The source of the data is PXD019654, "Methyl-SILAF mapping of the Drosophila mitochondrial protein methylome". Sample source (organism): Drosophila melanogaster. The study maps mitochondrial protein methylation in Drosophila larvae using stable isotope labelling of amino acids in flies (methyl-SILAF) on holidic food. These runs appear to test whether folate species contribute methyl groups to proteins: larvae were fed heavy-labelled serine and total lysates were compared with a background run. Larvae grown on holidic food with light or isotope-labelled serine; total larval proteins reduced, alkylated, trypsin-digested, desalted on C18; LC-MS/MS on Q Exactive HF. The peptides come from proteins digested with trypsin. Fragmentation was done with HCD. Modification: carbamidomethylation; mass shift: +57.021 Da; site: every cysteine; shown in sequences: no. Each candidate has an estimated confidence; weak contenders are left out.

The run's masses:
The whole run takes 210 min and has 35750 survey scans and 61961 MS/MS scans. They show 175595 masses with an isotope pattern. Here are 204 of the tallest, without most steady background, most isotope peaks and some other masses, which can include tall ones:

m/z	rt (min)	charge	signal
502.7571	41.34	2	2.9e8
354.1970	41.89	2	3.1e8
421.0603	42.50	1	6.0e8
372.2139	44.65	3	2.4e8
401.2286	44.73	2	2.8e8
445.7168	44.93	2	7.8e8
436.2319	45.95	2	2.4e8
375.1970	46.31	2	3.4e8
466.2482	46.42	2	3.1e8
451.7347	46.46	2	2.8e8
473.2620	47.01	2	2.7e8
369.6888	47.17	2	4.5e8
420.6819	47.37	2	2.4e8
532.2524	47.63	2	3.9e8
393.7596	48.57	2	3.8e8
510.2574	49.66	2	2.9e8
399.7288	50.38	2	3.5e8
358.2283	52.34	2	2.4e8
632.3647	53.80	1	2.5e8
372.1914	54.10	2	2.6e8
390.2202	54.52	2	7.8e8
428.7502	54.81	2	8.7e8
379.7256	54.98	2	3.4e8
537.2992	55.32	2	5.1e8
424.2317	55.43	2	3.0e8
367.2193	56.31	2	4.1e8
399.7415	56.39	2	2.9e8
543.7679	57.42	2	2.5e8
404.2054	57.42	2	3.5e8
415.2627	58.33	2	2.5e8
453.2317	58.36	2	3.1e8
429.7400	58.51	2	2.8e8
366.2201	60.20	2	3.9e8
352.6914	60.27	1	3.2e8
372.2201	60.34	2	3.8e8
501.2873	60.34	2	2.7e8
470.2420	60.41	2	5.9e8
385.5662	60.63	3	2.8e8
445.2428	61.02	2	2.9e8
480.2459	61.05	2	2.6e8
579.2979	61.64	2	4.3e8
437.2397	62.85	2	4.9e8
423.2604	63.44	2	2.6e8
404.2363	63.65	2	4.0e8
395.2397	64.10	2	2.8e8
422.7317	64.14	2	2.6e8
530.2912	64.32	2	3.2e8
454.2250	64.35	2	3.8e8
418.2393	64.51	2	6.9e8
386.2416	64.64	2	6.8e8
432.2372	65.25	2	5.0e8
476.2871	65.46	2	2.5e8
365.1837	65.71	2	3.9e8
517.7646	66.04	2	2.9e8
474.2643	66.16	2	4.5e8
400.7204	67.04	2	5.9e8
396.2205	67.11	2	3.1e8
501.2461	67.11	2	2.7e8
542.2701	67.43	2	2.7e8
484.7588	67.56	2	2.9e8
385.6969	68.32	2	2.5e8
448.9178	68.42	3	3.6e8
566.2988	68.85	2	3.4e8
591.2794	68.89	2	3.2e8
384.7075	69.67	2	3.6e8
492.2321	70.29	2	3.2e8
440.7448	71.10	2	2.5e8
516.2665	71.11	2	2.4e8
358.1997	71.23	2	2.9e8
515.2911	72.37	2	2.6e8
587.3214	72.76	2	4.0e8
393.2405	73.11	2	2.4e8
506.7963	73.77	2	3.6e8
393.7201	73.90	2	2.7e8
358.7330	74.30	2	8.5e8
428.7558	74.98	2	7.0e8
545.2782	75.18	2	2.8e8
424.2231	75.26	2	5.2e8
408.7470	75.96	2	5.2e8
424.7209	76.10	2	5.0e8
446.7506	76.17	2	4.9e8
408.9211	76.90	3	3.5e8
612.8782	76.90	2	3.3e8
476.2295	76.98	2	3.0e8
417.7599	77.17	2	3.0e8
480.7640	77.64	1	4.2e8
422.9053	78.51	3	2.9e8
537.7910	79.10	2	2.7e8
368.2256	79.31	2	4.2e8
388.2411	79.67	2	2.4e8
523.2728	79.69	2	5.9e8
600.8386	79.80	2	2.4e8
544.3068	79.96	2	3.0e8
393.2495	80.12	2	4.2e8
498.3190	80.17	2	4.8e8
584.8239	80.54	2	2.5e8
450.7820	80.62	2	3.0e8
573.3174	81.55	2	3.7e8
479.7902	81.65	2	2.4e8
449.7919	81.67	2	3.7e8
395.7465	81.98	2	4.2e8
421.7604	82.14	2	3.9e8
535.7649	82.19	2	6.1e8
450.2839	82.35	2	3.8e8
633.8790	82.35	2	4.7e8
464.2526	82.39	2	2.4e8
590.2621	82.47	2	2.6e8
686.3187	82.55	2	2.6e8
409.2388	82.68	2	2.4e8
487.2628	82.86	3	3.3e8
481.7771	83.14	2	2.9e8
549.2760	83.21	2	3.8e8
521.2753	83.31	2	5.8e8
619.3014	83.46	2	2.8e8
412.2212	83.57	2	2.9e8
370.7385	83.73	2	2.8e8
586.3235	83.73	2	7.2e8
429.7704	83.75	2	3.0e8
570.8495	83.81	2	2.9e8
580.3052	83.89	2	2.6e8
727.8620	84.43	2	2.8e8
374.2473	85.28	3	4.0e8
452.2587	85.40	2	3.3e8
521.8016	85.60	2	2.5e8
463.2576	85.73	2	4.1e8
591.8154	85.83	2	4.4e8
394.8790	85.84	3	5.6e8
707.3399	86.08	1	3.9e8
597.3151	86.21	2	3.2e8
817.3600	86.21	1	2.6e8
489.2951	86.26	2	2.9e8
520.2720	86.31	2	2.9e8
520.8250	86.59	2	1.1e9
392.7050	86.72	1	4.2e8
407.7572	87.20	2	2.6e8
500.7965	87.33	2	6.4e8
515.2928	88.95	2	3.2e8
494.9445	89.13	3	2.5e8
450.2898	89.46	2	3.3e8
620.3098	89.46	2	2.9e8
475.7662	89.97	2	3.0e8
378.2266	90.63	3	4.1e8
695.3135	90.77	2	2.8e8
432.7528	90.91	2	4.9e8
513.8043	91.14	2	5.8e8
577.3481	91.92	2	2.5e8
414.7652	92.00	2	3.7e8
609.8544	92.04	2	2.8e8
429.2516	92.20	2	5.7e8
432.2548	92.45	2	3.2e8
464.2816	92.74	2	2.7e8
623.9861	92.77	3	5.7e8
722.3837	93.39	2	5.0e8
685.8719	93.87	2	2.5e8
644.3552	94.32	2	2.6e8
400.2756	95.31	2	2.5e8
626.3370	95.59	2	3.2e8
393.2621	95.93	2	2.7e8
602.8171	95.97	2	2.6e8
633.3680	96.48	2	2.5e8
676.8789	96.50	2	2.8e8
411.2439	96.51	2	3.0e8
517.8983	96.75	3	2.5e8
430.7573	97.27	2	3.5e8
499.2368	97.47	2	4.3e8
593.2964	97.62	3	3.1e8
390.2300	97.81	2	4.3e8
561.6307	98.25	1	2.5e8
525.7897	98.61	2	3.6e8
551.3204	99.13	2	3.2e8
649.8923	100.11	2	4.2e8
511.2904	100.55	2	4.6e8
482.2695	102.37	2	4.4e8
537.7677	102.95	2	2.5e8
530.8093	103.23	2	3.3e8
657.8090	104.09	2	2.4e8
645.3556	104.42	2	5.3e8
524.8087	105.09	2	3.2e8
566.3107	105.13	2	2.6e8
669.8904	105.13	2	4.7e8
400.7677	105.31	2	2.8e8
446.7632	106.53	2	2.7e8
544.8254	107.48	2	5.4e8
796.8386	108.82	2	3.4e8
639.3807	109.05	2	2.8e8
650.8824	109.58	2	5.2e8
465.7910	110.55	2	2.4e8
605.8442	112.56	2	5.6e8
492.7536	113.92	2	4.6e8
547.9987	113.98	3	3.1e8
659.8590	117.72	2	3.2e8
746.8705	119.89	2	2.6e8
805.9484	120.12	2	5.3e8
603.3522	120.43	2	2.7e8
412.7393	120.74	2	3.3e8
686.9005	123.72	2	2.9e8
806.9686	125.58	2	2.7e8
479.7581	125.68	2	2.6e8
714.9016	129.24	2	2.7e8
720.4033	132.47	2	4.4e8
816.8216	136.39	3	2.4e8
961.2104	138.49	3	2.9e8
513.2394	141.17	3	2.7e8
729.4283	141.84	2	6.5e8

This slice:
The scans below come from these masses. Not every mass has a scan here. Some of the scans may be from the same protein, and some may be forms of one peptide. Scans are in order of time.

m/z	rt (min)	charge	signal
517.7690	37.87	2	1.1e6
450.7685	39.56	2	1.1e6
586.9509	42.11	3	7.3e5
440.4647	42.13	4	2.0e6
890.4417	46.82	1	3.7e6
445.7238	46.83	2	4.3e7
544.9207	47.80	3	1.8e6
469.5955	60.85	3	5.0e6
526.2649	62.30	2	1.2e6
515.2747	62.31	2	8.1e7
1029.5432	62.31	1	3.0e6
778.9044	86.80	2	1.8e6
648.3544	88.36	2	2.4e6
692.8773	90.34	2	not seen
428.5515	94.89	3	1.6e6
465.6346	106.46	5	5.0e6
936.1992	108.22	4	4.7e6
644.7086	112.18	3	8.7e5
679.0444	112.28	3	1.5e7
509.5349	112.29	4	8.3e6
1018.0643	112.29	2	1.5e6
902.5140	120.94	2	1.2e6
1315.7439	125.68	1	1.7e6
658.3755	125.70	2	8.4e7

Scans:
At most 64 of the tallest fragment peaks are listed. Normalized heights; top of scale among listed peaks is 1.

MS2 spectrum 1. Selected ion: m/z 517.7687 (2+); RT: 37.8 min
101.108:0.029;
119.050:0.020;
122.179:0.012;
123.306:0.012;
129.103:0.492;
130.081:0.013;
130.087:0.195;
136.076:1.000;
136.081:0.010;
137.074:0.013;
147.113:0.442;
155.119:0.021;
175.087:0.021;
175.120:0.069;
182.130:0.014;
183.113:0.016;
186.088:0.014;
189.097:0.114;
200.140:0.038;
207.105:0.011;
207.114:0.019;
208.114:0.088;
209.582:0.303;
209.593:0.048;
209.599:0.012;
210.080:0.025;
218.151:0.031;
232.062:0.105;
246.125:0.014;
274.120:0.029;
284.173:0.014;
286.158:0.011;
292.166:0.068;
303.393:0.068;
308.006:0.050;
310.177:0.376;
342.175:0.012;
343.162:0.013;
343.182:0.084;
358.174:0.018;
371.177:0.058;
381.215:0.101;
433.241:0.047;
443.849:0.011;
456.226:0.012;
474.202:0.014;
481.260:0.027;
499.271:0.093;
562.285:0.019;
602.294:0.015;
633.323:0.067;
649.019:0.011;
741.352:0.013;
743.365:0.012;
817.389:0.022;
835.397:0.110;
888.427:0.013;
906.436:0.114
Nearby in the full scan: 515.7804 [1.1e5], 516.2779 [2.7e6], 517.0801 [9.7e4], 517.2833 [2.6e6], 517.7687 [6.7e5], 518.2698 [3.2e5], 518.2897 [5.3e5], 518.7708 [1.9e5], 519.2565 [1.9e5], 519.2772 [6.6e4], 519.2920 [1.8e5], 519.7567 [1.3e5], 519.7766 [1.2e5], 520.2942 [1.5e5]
Sequence: KAW[+15.9949]AESQAK
ID confidence: 90%
Source protein: Reduction of Rh1, isoform A (roh, Q0E8X7)
Peaks accounted for:
101.108  a1
129.103  y1-18
130.087  y1-17
147.113  y1
182.130  b2-18
183.113  b2-17
200.140  b2
218.151  y2
433.241  y4
456.226  b4-17
474.202  internal-AW[+15.9949]AE
562.285  y5
602.294  b5
633.323  y6
817.389  b7
835.397  y7
888.427  b8
906.436  y8

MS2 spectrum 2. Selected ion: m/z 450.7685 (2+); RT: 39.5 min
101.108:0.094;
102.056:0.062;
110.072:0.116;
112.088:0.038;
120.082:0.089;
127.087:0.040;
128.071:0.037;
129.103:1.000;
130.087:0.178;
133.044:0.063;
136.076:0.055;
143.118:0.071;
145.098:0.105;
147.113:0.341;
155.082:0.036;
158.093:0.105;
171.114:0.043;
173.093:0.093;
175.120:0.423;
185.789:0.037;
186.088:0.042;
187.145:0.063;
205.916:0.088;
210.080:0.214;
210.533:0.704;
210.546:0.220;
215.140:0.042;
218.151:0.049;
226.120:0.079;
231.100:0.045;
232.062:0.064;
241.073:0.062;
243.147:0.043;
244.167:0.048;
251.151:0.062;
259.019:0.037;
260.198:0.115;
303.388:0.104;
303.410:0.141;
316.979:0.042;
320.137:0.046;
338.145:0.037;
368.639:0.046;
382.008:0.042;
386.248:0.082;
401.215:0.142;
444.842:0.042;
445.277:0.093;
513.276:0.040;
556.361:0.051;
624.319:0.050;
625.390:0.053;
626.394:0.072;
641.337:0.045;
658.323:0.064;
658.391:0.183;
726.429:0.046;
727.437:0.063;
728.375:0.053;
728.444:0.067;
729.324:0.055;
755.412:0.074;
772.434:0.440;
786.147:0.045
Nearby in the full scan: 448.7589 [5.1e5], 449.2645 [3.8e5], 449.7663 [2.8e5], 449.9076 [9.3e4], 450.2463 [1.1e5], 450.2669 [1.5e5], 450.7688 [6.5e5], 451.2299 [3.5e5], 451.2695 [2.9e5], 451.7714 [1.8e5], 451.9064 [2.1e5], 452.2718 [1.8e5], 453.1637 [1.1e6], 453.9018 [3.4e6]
Sequence: KNGGVGQLK
ID confidence: 99%
Source protein: Thioredoxin-dependent peroxide reductase, mitochondrial (Prx3, Q9VEJ0)
Peaks accounted for:
101.108  a1
129.103  y1-18
130.087  y1-17
147.113  y1
226.120  b2-17
243.147  b2
260.198  y2
445.277  y4
513.276  b6
624.319  b7-17
641.337  b7
658.391  y7
755.412  y8-17
772.434  y8

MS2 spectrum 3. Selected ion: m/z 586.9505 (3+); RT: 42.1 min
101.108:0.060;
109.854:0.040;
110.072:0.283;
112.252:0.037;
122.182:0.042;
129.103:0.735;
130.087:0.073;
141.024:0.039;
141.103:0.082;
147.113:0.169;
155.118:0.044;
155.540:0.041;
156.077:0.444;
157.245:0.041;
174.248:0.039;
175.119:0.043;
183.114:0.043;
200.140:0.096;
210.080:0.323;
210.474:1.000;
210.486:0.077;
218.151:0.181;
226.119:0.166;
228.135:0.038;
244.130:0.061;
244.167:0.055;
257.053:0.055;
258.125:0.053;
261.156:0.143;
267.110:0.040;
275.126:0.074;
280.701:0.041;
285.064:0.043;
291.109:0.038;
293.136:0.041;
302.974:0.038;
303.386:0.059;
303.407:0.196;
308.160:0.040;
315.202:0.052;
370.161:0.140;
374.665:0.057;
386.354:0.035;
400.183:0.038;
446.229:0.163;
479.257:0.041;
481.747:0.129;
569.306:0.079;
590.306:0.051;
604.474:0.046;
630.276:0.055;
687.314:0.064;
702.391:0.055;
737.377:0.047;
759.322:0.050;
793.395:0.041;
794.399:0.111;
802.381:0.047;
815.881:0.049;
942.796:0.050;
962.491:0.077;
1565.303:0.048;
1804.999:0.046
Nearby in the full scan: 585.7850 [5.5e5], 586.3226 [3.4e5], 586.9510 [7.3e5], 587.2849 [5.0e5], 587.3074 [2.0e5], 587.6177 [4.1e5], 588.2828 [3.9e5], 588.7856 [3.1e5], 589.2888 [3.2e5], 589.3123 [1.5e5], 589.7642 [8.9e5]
Sequence: KAWAESQAKEHAEHH
ID confidence: 99%
Source protein: Reduction of Rh1, isoform A (roh, Q0E8X7)
Peaks accounted for:
101.108  a1
110.072  immonium H
156.077  y1
183.114  b2-17
200.140  b2
275.126  y2-18
293.136  y2
630.276  y5
687.314  y12^2
759.322  y6
802.381  b14^2
815.881  y14^2

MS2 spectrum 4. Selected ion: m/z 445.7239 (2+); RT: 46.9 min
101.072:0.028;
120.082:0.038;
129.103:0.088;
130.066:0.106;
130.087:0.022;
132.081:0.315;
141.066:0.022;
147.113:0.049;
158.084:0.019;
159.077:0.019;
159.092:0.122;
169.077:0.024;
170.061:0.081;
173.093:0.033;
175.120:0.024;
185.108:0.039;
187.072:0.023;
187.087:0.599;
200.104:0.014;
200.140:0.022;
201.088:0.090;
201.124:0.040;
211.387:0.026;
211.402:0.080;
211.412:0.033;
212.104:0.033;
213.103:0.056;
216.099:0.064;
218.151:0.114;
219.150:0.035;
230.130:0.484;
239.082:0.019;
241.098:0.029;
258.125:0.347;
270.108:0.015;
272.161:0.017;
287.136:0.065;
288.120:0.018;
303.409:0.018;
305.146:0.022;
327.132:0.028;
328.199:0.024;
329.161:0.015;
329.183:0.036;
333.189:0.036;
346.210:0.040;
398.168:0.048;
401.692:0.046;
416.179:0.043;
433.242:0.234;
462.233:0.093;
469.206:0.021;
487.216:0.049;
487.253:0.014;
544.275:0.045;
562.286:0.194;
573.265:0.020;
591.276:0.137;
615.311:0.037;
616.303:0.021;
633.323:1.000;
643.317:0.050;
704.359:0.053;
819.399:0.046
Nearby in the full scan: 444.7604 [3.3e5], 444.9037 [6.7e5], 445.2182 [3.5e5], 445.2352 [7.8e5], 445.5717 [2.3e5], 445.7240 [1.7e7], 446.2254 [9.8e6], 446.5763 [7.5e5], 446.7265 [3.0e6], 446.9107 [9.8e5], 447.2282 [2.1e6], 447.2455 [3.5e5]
Against scan 1, the neutral mass is about 144.09 Da lighter. Recurring here: that scan's y1, y2, y4, y5 and y6.
Sequence: AWAESQAK
ID confidence: 99%
Source protein: Reduction of Rh1, isoform A (roh, Q0E8X7)
Peaks accounted for:
101.072  immonium Q
129.103  y1-18
130.087  y1-17
147.113  y1
159.092  immonium W
173.093  internal-AE-28
200.104  internal-QA
200.140  y2-18
201.088  internal-AE
201.124  y2-17
216.099  internal-SQ
218.151  y2
230.130  a2
258.125  b2
270.108  internal-AES-18
287.136  internal-SQA
288.120  internal-AES
328.199  y3-18
329.161  b3
329.183  y3-17
346.210  y3
401.692  y7-17^2
416.179  internal-AESQ
433.242  y4
544.275  y5-18
562.286  y5
615.311  y6-18
633.323  y6
819.399  y7

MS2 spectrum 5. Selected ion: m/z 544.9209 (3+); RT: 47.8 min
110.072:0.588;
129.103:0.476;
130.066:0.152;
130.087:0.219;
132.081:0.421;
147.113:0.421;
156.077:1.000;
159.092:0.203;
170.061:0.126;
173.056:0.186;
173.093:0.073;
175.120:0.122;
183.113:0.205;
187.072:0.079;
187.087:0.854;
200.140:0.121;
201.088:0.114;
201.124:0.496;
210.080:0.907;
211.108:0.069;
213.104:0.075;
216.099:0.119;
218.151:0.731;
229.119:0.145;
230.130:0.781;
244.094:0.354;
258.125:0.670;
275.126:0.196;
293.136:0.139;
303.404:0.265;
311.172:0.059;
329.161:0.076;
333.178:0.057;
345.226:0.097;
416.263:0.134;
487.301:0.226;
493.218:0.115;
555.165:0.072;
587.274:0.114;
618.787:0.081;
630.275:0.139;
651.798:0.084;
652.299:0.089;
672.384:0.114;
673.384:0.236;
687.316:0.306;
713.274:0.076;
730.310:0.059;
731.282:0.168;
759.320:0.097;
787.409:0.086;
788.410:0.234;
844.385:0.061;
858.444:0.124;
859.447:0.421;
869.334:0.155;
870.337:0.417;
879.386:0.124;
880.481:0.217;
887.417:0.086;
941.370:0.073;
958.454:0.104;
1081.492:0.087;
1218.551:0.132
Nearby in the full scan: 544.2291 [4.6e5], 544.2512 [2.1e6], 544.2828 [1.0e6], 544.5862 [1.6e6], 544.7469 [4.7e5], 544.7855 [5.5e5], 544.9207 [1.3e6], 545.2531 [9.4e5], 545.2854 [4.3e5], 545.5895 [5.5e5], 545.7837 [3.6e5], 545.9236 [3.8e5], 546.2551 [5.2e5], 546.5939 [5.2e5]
Sequence: AWAESQAKEHAEHH at M+2
ID confidence: 99%
Source protein: Reduction of Rh1, isoform A (roh, Q0E8X7)
Peaks accounted for:
110.072  immonium H
156.077  y1
159.092  immonium W
230.130  a2
258.125  b2
275.126  y2-18
293.136  y2
329.161  b3
493.218  y4
587.274  y10^2
630.275  y5
651.798  y11^2
652.299  y11^2 M+1
687.316  y12^2
759.320  y6
887.417  y7
958.454  y8

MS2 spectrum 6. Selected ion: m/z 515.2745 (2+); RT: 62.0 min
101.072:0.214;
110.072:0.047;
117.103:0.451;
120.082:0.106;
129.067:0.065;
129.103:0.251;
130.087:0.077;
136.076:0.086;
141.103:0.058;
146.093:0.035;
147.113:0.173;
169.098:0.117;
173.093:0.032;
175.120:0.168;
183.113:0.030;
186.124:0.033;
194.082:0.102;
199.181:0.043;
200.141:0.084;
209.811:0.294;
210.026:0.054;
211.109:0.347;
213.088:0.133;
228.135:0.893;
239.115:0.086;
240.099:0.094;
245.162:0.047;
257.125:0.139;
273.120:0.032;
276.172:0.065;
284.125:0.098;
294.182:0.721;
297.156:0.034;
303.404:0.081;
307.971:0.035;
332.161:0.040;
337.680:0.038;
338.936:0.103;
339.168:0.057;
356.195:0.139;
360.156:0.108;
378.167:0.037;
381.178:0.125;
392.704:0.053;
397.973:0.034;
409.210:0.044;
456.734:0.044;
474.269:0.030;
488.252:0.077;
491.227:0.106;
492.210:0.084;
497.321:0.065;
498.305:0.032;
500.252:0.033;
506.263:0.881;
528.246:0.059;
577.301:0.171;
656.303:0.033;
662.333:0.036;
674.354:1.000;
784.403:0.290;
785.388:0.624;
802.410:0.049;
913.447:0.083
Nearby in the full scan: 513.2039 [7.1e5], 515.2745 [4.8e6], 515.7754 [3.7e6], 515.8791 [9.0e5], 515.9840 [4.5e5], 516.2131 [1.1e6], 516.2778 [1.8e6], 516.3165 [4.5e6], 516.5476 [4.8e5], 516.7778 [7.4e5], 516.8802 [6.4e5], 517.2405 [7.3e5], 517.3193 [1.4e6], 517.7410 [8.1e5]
Sequence: VQQPAPDFK
ID confidence: 99%
Source protein: Thioredoxin-dependent peroxide reductase, mitochondrial (Prx3, Q9VEJ0)
Peaks accounted for:
101.072  immonium Q
120.082  immonium F
129.103  y1-18
130.087  y1-17
141.103  internal-PA-28
147.113  y1
169.098  internal-PA
200.141  a2
211.109  b2-17
213.088  internal-PD
228.135  b2
257.125  internal-QQ
276.172  y2-18
284.125  internal-APD
294.182  y2
297.156  internal-QPA
337.680  y6^2
339.168  b3-17
356.195  b3
360.156  internal-PDF
381.178  internal-PAPD
392.704  y7-18^2
409.210  y3
456.734  y8-18^2
488.252  y4-18
506.263  y4
528.246  internal-PAPDF
577.301  y5
674.354  y6
784.403  y7-18
785.388  y7-17
802.410  y7
913.447  y8-17

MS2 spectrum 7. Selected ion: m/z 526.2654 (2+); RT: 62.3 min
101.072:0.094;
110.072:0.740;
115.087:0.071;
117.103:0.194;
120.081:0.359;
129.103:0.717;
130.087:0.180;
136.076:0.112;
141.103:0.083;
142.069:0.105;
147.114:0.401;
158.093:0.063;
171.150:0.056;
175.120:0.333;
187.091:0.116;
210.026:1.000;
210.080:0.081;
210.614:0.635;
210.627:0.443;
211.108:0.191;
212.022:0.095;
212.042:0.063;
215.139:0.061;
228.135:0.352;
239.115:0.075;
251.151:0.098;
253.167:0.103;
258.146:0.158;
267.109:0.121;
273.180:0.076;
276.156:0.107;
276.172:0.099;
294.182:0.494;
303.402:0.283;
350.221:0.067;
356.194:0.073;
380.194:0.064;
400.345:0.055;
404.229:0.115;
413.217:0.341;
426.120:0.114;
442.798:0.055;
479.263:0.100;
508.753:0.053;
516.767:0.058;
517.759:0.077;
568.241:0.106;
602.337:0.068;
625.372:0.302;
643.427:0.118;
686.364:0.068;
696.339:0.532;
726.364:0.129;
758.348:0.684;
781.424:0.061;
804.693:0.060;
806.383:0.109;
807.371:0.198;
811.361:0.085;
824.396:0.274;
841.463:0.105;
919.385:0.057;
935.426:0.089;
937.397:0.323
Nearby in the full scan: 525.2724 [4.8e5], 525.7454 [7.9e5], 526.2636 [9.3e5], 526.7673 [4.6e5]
Compared with scan 6, this peptide measures about 21.98 Da heavier. Recurring here: scan 6's b2, b3, y1 and y2. Shifted by that mass: that scan's y6 to 696.339, y7 to 824.396.
Sequence: VQQPAPDFK with a sodium ion in place of a proton (+21.982 Da) (unlocalised)
ID confidence: 90%
Source protein: Thioredoxin-dependent peroxide reductase, mitochondrial (Prx3, Q9VEJ0)
Peaks accounted for:
101.072  immonium Q
120.081  immonium F
129.103  y1-18
130.087  y1-17
147.114  y1
211.108  b2-17
228.135  b2
276.172  y2-18
294.182  y2
356.194  b3
696.339  y6
758.348  b7
806.383  y7-18
807.371  y7-17
824.396  y7
935.426  y8-17

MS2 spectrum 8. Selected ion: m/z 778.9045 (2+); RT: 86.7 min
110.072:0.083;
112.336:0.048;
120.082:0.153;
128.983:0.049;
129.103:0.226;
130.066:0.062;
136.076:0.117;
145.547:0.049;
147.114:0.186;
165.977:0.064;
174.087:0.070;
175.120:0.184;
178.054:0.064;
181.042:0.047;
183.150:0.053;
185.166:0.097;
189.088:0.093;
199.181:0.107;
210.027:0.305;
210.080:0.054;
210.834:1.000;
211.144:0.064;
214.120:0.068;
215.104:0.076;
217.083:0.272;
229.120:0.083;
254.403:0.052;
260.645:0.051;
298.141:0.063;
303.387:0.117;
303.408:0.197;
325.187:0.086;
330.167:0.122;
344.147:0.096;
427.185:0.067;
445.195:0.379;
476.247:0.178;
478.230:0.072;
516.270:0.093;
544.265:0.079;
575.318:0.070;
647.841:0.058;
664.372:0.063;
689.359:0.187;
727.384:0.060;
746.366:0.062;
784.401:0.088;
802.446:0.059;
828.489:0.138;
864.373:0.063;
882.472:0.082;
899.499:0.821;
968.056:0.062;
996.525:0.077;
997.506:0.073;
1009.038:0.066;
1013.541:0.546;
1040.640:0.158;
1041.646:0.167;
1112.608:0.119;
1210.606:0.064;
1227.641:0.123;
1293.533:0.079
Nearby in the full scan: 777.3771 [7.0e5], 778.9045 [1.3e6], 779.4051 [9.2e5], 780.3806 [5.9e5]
Sequence: TDLDVNPINVNSQK
ID confidence: 99%
Source protein: Sulfhydryl oxidase (Alr, C0PVB3)
Peaks accounted for:
129.103  y1-18
147.114  y1
183.150  internal-PI-28
189.088  a2
211.144  internal-PI
214.120  internal-VN
215.104  internal-DV
217.083  b2
229.120  internal-DL
325.187  internal-NPI
330.167  b3
344.147  internal-DLD
427.185  b4-18
445.195  b4
476.247  y4
516.270  a5
544.265  b5
575.318  y5
689.359  y6
802.446  y7
882.472  y8-17
899.499  y8
996.525  y9-17
1013.541  y9
1112.608  y10
1210.606  y11-17
1227.641  y11

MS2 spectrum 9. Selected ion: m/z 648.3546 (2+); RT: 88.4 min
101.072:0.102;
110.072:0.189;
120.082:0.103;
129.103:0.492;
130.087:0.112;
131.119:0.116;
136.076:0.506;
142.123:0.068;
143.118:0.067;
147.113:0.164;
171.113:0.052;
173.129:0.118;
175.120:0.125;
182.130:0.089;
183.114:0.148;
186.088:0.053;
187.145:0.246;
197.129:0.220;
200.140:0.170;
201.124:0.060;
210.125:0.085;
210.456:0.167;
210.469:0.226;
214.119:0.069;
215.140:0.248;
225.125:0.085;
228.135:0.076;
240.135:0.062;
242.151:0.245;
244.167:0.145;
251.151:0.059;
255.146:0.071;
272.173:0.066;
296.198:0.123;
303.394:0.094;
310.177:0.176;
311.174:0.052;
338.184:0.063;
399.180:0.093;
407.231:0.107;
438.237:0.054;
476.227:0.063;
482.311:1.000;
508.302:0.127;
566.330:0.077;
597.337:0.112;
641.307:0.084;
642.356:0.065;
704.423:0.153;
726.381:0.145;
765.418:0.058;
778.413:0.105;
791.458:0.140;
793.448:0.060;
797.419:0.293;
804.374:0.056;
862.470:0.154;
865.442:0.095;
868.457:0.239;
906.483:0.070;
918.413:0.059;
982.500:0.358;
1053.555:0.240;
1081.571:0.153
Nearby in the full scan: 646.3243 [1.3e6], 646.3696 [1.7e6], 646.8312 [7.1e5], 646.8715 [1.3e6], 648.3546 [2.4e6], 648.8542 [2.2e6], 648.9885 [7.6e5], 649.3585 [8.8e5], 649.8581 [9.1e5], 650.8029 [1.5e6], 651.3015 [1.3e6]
Sequence: LTVNAAEDPLPR
ID confidence: 99%
Source protein: Sulfhydryl oxidase (Alr, C0PVB3)
Peaks accounted for:
175.120  y1
187.145  a2
197.129  b2-18
215.140  b2
255.146  y2-17
272.173  y2
296.198  b3-18
482.311  y4
597.337  y5
726.381  y6
797.419  y7
868.457  y8
982.500  y9
1081.571  y10

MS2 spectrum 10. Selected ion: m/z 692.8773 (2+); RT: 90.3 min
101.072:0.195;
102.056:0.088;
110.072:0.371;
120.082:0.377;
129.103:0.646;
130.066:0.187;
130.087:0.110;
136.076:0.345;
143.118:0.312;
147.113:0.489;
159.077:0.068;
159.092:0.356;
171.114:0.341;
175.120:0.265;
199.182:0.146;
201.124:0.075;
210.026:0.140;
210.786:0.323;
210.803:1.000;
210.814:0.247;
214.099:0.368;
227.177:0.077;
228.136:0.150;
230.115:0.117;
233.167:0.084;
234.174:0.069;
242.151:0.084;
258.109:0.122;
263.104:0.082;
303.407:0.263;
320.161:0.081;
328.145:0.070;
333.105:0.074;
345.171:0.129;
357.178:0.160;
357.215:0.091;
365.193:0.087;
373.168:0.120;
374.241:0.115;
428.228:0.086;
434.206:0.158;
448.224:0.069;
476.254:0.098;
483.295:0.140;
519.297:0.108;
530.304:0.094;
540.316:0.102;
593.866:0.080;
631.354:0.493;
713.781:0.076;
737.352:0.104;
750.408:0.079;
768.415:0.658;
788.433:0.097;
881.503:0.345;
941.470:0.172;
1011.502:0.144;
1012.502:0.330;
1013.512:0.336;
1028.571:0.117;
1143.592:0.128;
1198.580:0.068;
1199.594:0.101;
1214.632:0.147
Sequence: VAADFLHTQLNR
ID confidence: 90%
Source protein: Aspartate aminotransferase, cytoplasmic (Got1, Q8IHB4)
Peaks accounted for:
101.072  immonium Q
110.072  immonium H
120.082  immonium F
143.118  a2
171.114  b2
175.120  y1
242.151  b3
258.109  internal-AAD
357.178  b4
428.228  b8^2
530.304  y4
631.354  y5
750.408  y6-18
768.415  y6
881.503  y7
1028.571  y8
1143.592  y9
1214.632  y10

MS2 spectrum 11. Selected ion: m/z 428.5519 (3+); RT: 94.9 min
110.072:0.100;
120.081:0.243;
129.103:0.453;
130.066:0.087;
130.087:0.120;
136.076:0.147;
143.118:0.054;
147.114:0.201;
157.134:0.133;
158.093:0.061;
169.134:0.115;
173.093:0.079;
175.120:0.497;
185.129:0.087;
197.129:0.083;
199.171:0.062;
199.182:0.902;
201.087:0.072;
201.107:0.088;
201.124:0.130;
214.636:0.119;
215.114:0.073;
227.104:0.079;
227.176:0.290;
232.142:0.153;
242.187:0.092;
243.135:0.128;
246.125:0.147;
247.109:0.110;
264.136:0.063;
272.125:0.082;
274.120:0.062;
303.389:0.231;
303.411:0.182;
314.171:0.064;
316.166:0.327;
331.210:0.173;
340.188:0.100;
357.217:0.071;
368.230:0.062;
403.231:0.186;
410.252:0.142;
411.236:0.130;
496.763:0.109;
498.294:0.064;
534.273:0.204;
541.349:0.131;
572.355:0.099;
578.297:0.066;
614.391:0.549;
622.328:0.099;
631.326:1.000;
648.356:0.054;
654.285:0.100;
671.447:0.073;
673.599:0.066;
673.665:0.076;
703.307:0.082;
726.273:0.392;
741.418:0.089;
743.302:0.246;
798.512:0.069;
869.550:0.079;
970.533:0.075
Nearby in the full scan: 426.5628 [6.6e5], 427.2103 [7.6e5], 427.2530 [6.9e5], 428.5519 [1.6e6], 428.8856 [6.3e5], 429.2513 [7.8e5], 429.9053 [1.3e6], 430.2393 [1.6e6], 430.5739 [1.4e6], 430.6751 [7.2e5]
Sequence: QYSINDLPVGR with a sodium ion in place of a proton (+21.982 Da) (unlocalised)
ID confidence: 90%
Source protein: Thioredoxin-dependent peroxide reductase, mitochondrial (Prx3, Q9VEJ0)
Peaks accounted for:
136.076  immonium Y
158.093  y1-17
175.120  y1
214.636  y4^2
215.114  y2-17
232.142  y2
264.136  a2
274.120  b2-18
331.210  y3
410.252  y4-18
411.236  y4-17
496.763  y9^2
541.349  y5
578.297  y10^2
726.273  b6-17
743.302  b6

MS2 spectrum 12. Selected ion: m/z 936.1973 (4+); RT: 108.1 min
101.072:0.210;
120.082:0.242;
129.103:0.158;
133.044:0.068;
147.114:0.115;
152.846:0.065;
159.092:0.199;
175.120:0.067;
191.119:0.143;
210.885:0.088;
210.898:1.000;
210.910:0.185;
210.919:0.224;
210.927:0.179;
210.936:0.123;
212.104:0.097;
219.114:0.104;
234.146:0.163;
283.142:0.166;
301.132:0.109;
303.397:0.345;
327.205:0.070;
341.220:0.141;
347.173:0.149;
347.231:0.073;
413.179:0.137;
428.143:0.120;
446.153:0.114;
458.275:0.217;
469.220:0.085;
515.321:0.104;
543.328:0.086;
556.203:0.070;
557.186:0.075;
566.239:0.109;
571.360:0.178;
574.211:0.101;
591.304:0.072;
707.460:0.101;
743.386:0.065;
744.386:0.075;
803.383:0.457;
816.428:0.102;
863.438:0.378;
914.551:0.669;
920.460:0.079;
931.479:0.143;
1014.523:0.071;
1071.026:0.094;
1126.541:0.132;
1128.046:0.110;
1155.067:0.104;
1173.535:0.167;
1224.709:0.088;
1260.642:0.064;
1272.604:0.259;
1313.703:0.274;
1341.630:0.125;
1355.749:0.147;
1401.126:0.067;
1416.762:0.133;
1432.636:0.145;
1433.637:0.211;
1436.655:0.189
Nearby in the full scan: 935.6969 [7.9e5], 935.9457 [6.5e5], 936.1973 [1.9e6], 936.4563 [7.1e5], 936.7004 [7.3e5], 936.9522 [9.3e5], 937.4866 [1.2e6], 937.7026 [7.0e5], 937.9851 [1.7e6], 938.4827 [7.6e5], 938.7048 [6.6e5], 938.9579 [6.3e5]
Sequence: AFQFVEQHGEVCPAN[+0.9840]WNPNSNPATIKPDVEESK at M+1
ID confidence: 50%
Competing matches: AFQFVEQHGEVCPANWNPNSNPATIKPDVEESK at M+2 (prob. 35%); AFQFVEQHGEVCPANWN[+0.9840]PNSNPATIKPDVEESK at M+1 (prob. 5%)
Either deamidation, or the instrument picked a heavier isotope.
Source protein: Thioredoxin-dependent peroxide reductase, mitochondrial (Prx3, Q9VEJ0)
Fragments explained for the leading candidate:
101.072  immonium Q
120.082  immonium F
129.103  y1-18
133.044  immonium C(cam)
147.114  y1
159.092  immonium W
191.119  a2
219.114  b2
234.146  y2
283.142  internal-NPA
347.173  b3
413.179  internal-NPNS
591.304  y5
803.383  y7
863.438  y16^2
920.460  y17^2
931.479  y8
1071.026  y19^2
1155.067  y21^2
1173.535  b10
1272.604  b11
1313.703  y12
1432.636  b12
1433.637  b12 M+1

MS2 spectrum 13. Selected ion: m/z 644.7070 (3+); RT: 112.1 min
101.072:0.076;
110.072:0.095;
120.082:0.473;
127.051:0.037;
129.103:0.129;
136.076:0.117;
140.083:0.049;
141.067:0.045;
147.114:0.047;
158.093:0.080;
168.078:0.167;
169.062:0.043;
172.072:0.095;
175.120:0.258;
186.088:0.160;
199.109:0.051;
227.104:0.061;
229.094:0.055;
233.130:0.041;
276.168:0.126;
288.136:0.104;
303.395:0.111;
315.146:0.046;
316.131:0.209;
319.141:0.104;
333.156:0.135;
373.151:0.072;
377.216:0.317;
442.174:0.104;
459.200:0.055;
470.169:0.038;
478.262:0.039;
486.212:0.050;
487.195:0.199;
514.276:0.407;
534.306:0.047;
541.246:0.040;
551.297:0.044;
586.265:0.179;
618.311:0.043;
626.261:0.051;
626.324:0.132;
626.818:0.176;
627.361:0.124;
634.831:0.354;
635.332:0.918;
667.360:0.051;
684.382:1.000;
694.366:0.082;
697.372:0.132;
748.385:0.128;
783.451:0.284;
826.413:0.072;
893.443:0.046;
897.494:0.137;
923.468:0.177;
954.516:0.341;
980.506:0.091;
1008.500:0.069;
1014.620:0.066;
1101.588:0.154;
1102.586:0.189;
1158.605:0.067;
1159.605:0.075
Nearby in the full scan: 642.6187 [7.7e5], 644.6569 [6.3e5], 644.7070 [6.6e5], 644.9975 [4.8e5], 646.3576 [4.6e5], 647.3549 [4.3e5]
Sequence: NGGVGQLKYPLLSDLTKK at M+1
ID confidence: 50%
Competing matches: another sequence or form (prob. 50%)
Source protein: Thioredoxin-dependent peroxide reductase, mitochondrial (Prx3, Q9VEJ0), if the peptide is right
Peaks accounted for:
101.072  immonium Q
129.103  y1-18
136.076  immonium Y
147.114  y1
172.072  b2
229.094  b3
626.324  b7
1014.620  y9

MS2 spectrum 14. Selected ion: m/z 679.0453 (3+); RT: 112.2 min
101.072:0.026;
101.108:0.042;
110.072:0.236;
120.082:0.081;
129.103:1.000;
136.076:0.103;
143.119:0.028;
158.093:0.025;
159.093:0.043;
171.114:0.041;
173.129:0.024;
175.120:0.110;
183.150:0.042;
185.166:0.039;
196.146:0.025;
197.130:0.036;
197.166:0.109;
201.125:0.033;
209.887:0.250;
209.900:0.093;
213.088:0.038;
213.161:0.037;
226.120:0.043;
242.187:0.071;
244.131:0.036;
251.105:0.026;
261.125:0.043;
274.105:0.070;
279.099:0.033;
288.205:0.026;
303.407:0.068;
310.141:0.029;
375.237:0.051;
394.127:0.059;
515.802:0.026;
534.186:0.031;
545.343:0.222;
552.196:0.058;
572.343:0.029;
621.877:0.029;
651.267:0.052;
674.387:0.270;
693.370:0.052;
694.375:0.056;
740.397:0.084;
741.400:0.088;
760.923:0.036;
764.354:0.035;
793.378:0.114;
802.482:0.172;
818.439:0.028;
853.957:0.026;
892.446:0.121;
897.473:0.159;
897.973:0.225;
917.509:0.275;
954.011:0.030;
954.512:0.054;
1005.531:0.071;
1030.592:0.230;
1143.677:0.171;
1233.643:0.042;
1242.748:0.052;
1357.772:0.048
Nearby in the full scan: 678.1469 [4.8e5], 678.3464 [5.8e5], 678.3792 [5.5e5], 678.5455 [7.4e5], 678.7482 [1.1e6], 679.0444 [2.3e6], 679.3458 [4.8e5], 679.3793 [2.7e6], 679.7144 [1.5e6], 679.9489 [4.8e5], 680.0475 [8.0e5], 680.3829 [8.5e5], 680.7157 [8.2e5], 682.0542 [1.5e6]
Sequence: KISADYDVLLDKEGISLR
ID confidence: 99%
Source protein: Thioredoxin-dependent peroxide reductase, mitochondrial (Prx3, Q9VEJ0)
Peaks accounted for:
101.108  a1
136.076  immonium Y
143.119  internal-GI-28
158.093  y1-17
171.114  internal-GI
173.129  internal-IS-28
175.120  y1
185.166  internal-VL-28
201.125  internal-IS
213.161  internal-VL
242.187  b2
244.131  internal-DK
251.105  internal-DY-28
274.105  internal-SAD
279.099  internal-DY
288.205  y2
375.237  y3
394.127  internal-DYD
515.802  y9^2
545.343  y5
572.343  y10^2
621.877  y11^2
674.387  y6
760.923  y13^2
793.378  b7
802.482  y7
818.439  y14^2
853.957  y15^2
892.446  b8
897.473  y16^2
897.973  y16^2 M+1
917.509  y8
954.011  y17^2
954.512  y17^2 M+1
1005.531  b9
1030.592  y9
1143.677  y10
1233.643  b11
1242.748  y11
1357.772  y12

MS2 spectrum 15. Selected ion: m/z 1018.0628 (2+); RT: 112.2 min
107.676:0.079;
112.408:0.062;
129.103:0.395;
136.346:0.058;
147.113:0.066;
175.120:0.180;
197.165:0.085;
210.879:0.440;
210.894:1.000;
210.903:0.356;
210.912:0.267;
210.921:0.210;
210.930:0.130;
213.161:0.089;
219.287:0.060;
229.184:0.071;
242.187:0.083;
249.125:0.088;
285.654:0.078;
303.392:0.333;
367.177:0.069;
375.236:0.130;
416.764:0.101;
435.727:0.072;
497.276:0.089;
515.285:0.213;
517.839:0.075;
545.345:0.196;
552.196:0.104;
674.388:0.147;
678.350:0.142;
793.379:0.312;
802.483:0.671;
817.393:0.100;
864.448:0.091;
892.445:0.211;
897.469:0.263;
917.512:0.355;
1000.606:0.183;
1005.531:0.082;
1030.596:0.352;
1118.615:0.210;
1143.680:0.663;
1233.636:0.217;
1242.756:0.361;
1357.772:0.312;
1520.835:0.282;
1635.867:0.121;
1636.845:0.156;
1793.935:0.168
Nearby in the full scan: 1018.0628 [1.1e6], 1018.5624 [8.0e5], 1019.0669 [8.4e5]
The same neutral mass as scan 14, in a different charge state and at about the same time. Shared peaks include scan 14's y6, y7, y8, y9, y10, y11, y12 and y16^2.
Sequence: KISADYDVLLDKEGISLR
ID confidence: 99%
Source protein: Thioredoxin-dependent peroxide reductase, mitochondrial (Prx3, Q9VEJ0)
Peaks accounted for:
175.120  y1
213.161  internal-VL
242.187  b2
375.236  y3
497.276  b5-18
515.285  b5
545.345  y5
674.388  y6
678.350  b6
793.379  b7
802.483  y7
864.448  a8
892.445  b8
897.469  y16^2
917.512  y8
1005.531  b9
1030.596  y9
1118.615  b10
1143.680  y10
1233.636  b11
1242.756  y11
1357.772  y12
1520.835  y13
1635.867  y14
1793.935  y16

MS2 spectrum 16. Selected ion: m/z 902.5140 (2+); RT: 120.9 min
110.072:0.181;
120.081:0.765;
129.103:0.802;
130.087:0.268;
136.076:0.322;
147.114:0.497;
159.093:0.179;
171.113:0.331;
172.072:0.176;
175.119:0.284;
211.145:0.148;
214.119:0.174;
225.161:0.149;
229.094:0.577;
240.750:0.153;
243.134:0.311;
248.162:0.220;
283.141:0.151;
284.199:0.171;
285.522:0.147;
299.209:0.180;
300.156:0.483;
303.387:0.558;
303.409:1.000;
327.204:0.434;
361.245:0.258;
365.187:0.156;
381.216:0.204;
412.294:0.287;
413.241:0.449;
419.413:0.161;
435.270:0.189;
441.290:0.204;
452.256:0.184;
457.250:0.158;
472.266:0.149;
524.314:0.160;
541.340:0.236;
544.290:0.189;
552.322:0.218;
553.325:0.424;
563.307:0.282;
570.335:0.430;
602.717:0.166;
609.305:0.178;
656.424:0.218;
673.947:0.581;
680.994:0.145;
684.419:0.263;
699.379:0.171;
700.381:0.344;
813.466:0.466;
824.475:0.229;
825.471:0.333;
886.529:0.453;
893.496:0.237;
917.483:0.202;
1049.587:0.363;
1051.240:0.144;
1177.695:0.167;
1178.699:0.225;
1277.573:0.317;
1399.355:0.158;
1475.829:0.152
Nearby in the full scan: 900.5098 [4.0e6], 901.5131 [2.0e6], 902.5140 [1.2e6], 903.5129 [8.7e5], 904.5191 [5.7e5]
Sequence: NGGVGQLKYPLLSDLTK at M+1
ID confidence: 99%
Source protein: Thioredoxin-dependent peroxide reductase, mitochondrial (Prx3, Q9VEJ0)
Peaks accounted for:
129.103  y1-18
130.087  y1-17
136.076  immonium Y
147.114  y1
172.072  b2
214.119  internal-GGV
229.094  b3
248.162  y2
361.245  y3
563.307  y5
609.305  b7-17
886.529  y8
893.496  parent-17^2
917.483  b9
1049.587  y9
1177.695  y10
1178.699  y10 M+1
1475.829  y13

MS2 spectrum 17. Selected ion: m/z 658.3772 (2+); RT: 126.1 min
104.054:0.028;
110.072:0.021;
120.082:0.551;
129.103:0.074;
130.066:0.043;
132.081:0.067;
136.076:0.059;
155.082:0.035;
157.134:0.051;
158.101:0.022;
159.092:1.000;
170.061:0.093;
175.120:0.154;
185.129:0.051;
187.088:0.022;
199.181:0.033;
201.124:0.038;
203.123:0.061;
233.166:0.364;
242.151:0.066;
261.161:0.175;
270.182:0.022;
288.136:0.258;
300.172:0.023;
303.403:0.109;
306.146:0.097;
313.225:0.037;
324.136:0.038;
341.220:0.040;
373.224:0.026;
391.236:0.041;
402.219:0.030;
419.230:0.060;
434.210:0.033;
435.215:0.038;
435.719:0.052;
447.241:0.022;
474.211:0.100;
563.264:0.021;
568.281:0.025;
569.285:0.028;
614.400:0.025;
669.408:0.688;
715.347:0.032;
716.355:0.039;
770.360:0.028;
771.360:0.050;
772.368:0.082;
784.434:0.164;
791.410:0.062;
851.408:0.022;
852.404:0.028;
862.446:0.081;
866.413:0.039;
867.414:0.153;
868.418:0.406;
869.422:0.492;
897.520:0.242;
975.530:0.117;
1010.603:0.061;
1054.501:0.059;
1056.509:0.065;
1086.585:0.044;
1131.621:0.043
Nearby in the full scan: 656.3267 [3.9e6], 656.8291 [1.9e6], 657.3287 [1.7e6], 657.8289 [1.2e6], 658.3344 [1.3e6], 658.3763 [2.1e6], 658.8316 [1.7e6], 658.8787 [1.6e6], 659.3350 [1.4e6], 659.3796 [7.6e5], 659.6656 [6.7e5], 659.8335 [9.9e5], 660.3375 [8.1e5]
Sequence: GTFIIDPNGILR
ID confidence: 90%
Source protein: Thioredoxin-dependent peroxide reductase, mitochondrial (Prx3, Q9VEJ0)
Peaks accounted for:
120.082  immonium F
175.120  y1
288.136  b3-18
306.146  b3
391.236  a4
419.230  b4
669.408  y6
784.434  y7
897.520  y8
1010.603  y9

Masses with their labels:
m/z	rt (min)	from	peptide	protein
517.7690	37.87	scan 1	KAW[+15.9949]AESQAK	roh
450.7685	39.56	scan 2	KNGGVGQLK	Prx3
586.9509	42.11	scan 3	KAWAESQAKEHAEHH	roh
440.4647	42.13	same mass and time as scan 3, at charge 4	KAWAESQAKEHAEHH	roh
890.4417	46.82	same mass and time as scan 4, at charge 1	AWAESQAK	roh
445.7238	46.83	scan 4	AWAESQAK	roh
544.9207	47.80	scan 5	AWAESQAKEHAEHH at M+2	roh
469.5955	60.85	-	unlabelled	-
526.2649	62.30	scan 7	VQQPAPDFK, carrying a sodium ion in place of a proton (+21.982 Da) at an undetermined site	Prx3
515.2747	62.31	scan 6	VQQPAPDFK	Prx3
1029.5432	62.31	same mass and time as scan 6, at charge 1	VQQPAPDFK	Prx3
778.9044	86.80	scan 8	TDLDVNPINVNSQK	Alr
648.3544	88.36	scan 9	LTVNAAEDPLPR	Alr
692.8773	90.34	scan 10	VAADFLHTQLNR	Got1
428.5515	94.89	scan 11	QYSINDLPVGR with a sodium ion in place of a proton (+21.982 Da); the site is not settled	Prx3
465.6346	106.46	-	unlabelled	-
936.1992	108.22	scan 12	AFQFVEQHGEVCPAN[+0.9840]WNPNSNPATIKPDVEESK at M+1 (uncertain)	Prx3
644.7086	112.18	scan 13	NGGVGQLKYPLLSDLTKK at M+1 (only a guess)	Prx3, if the peptide is right
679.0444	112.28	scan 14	KISADYDVLLDKEGISLR	Prx3
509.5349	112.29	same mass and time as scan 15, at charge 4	KISADYDVLLDKEGISLR	Prx3
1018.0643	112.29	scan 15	KISADYDVLLDKEGISLR	Prx3
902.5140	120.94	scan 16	NGGVGQLKYPLLSDLTK at M+1	Prx3
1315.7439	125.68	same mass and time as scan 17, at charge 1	GTFIIDPNGILR	Prx3
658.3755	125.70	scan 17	GTFIIDPNGILR	Prx3

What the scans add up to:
- Scans 1, 3, 4 and 5: 4 peptides of Reduction of Rh1, isoform A (roh, Q0E8X7). These scans cover residues 68-82 of its 82 residues.
- Scans 2, 6, 7, 11, 12, 14, 15, 16 and 17: 7 peptides of Thioredoxin-dependent peroxide reductase, mitochondrial (Prx3, Q9VEJ0). These scans cover residues 42-50, 126-184 and 195-227 of its 234 residues. Scan 13 may belong here too.
- Scans 8 and 9: 2 peptides of Sulfhydryl oxidase (Alr, C0PVB3). These scans cover residues 142-153 and 212-225 of its 266 residues.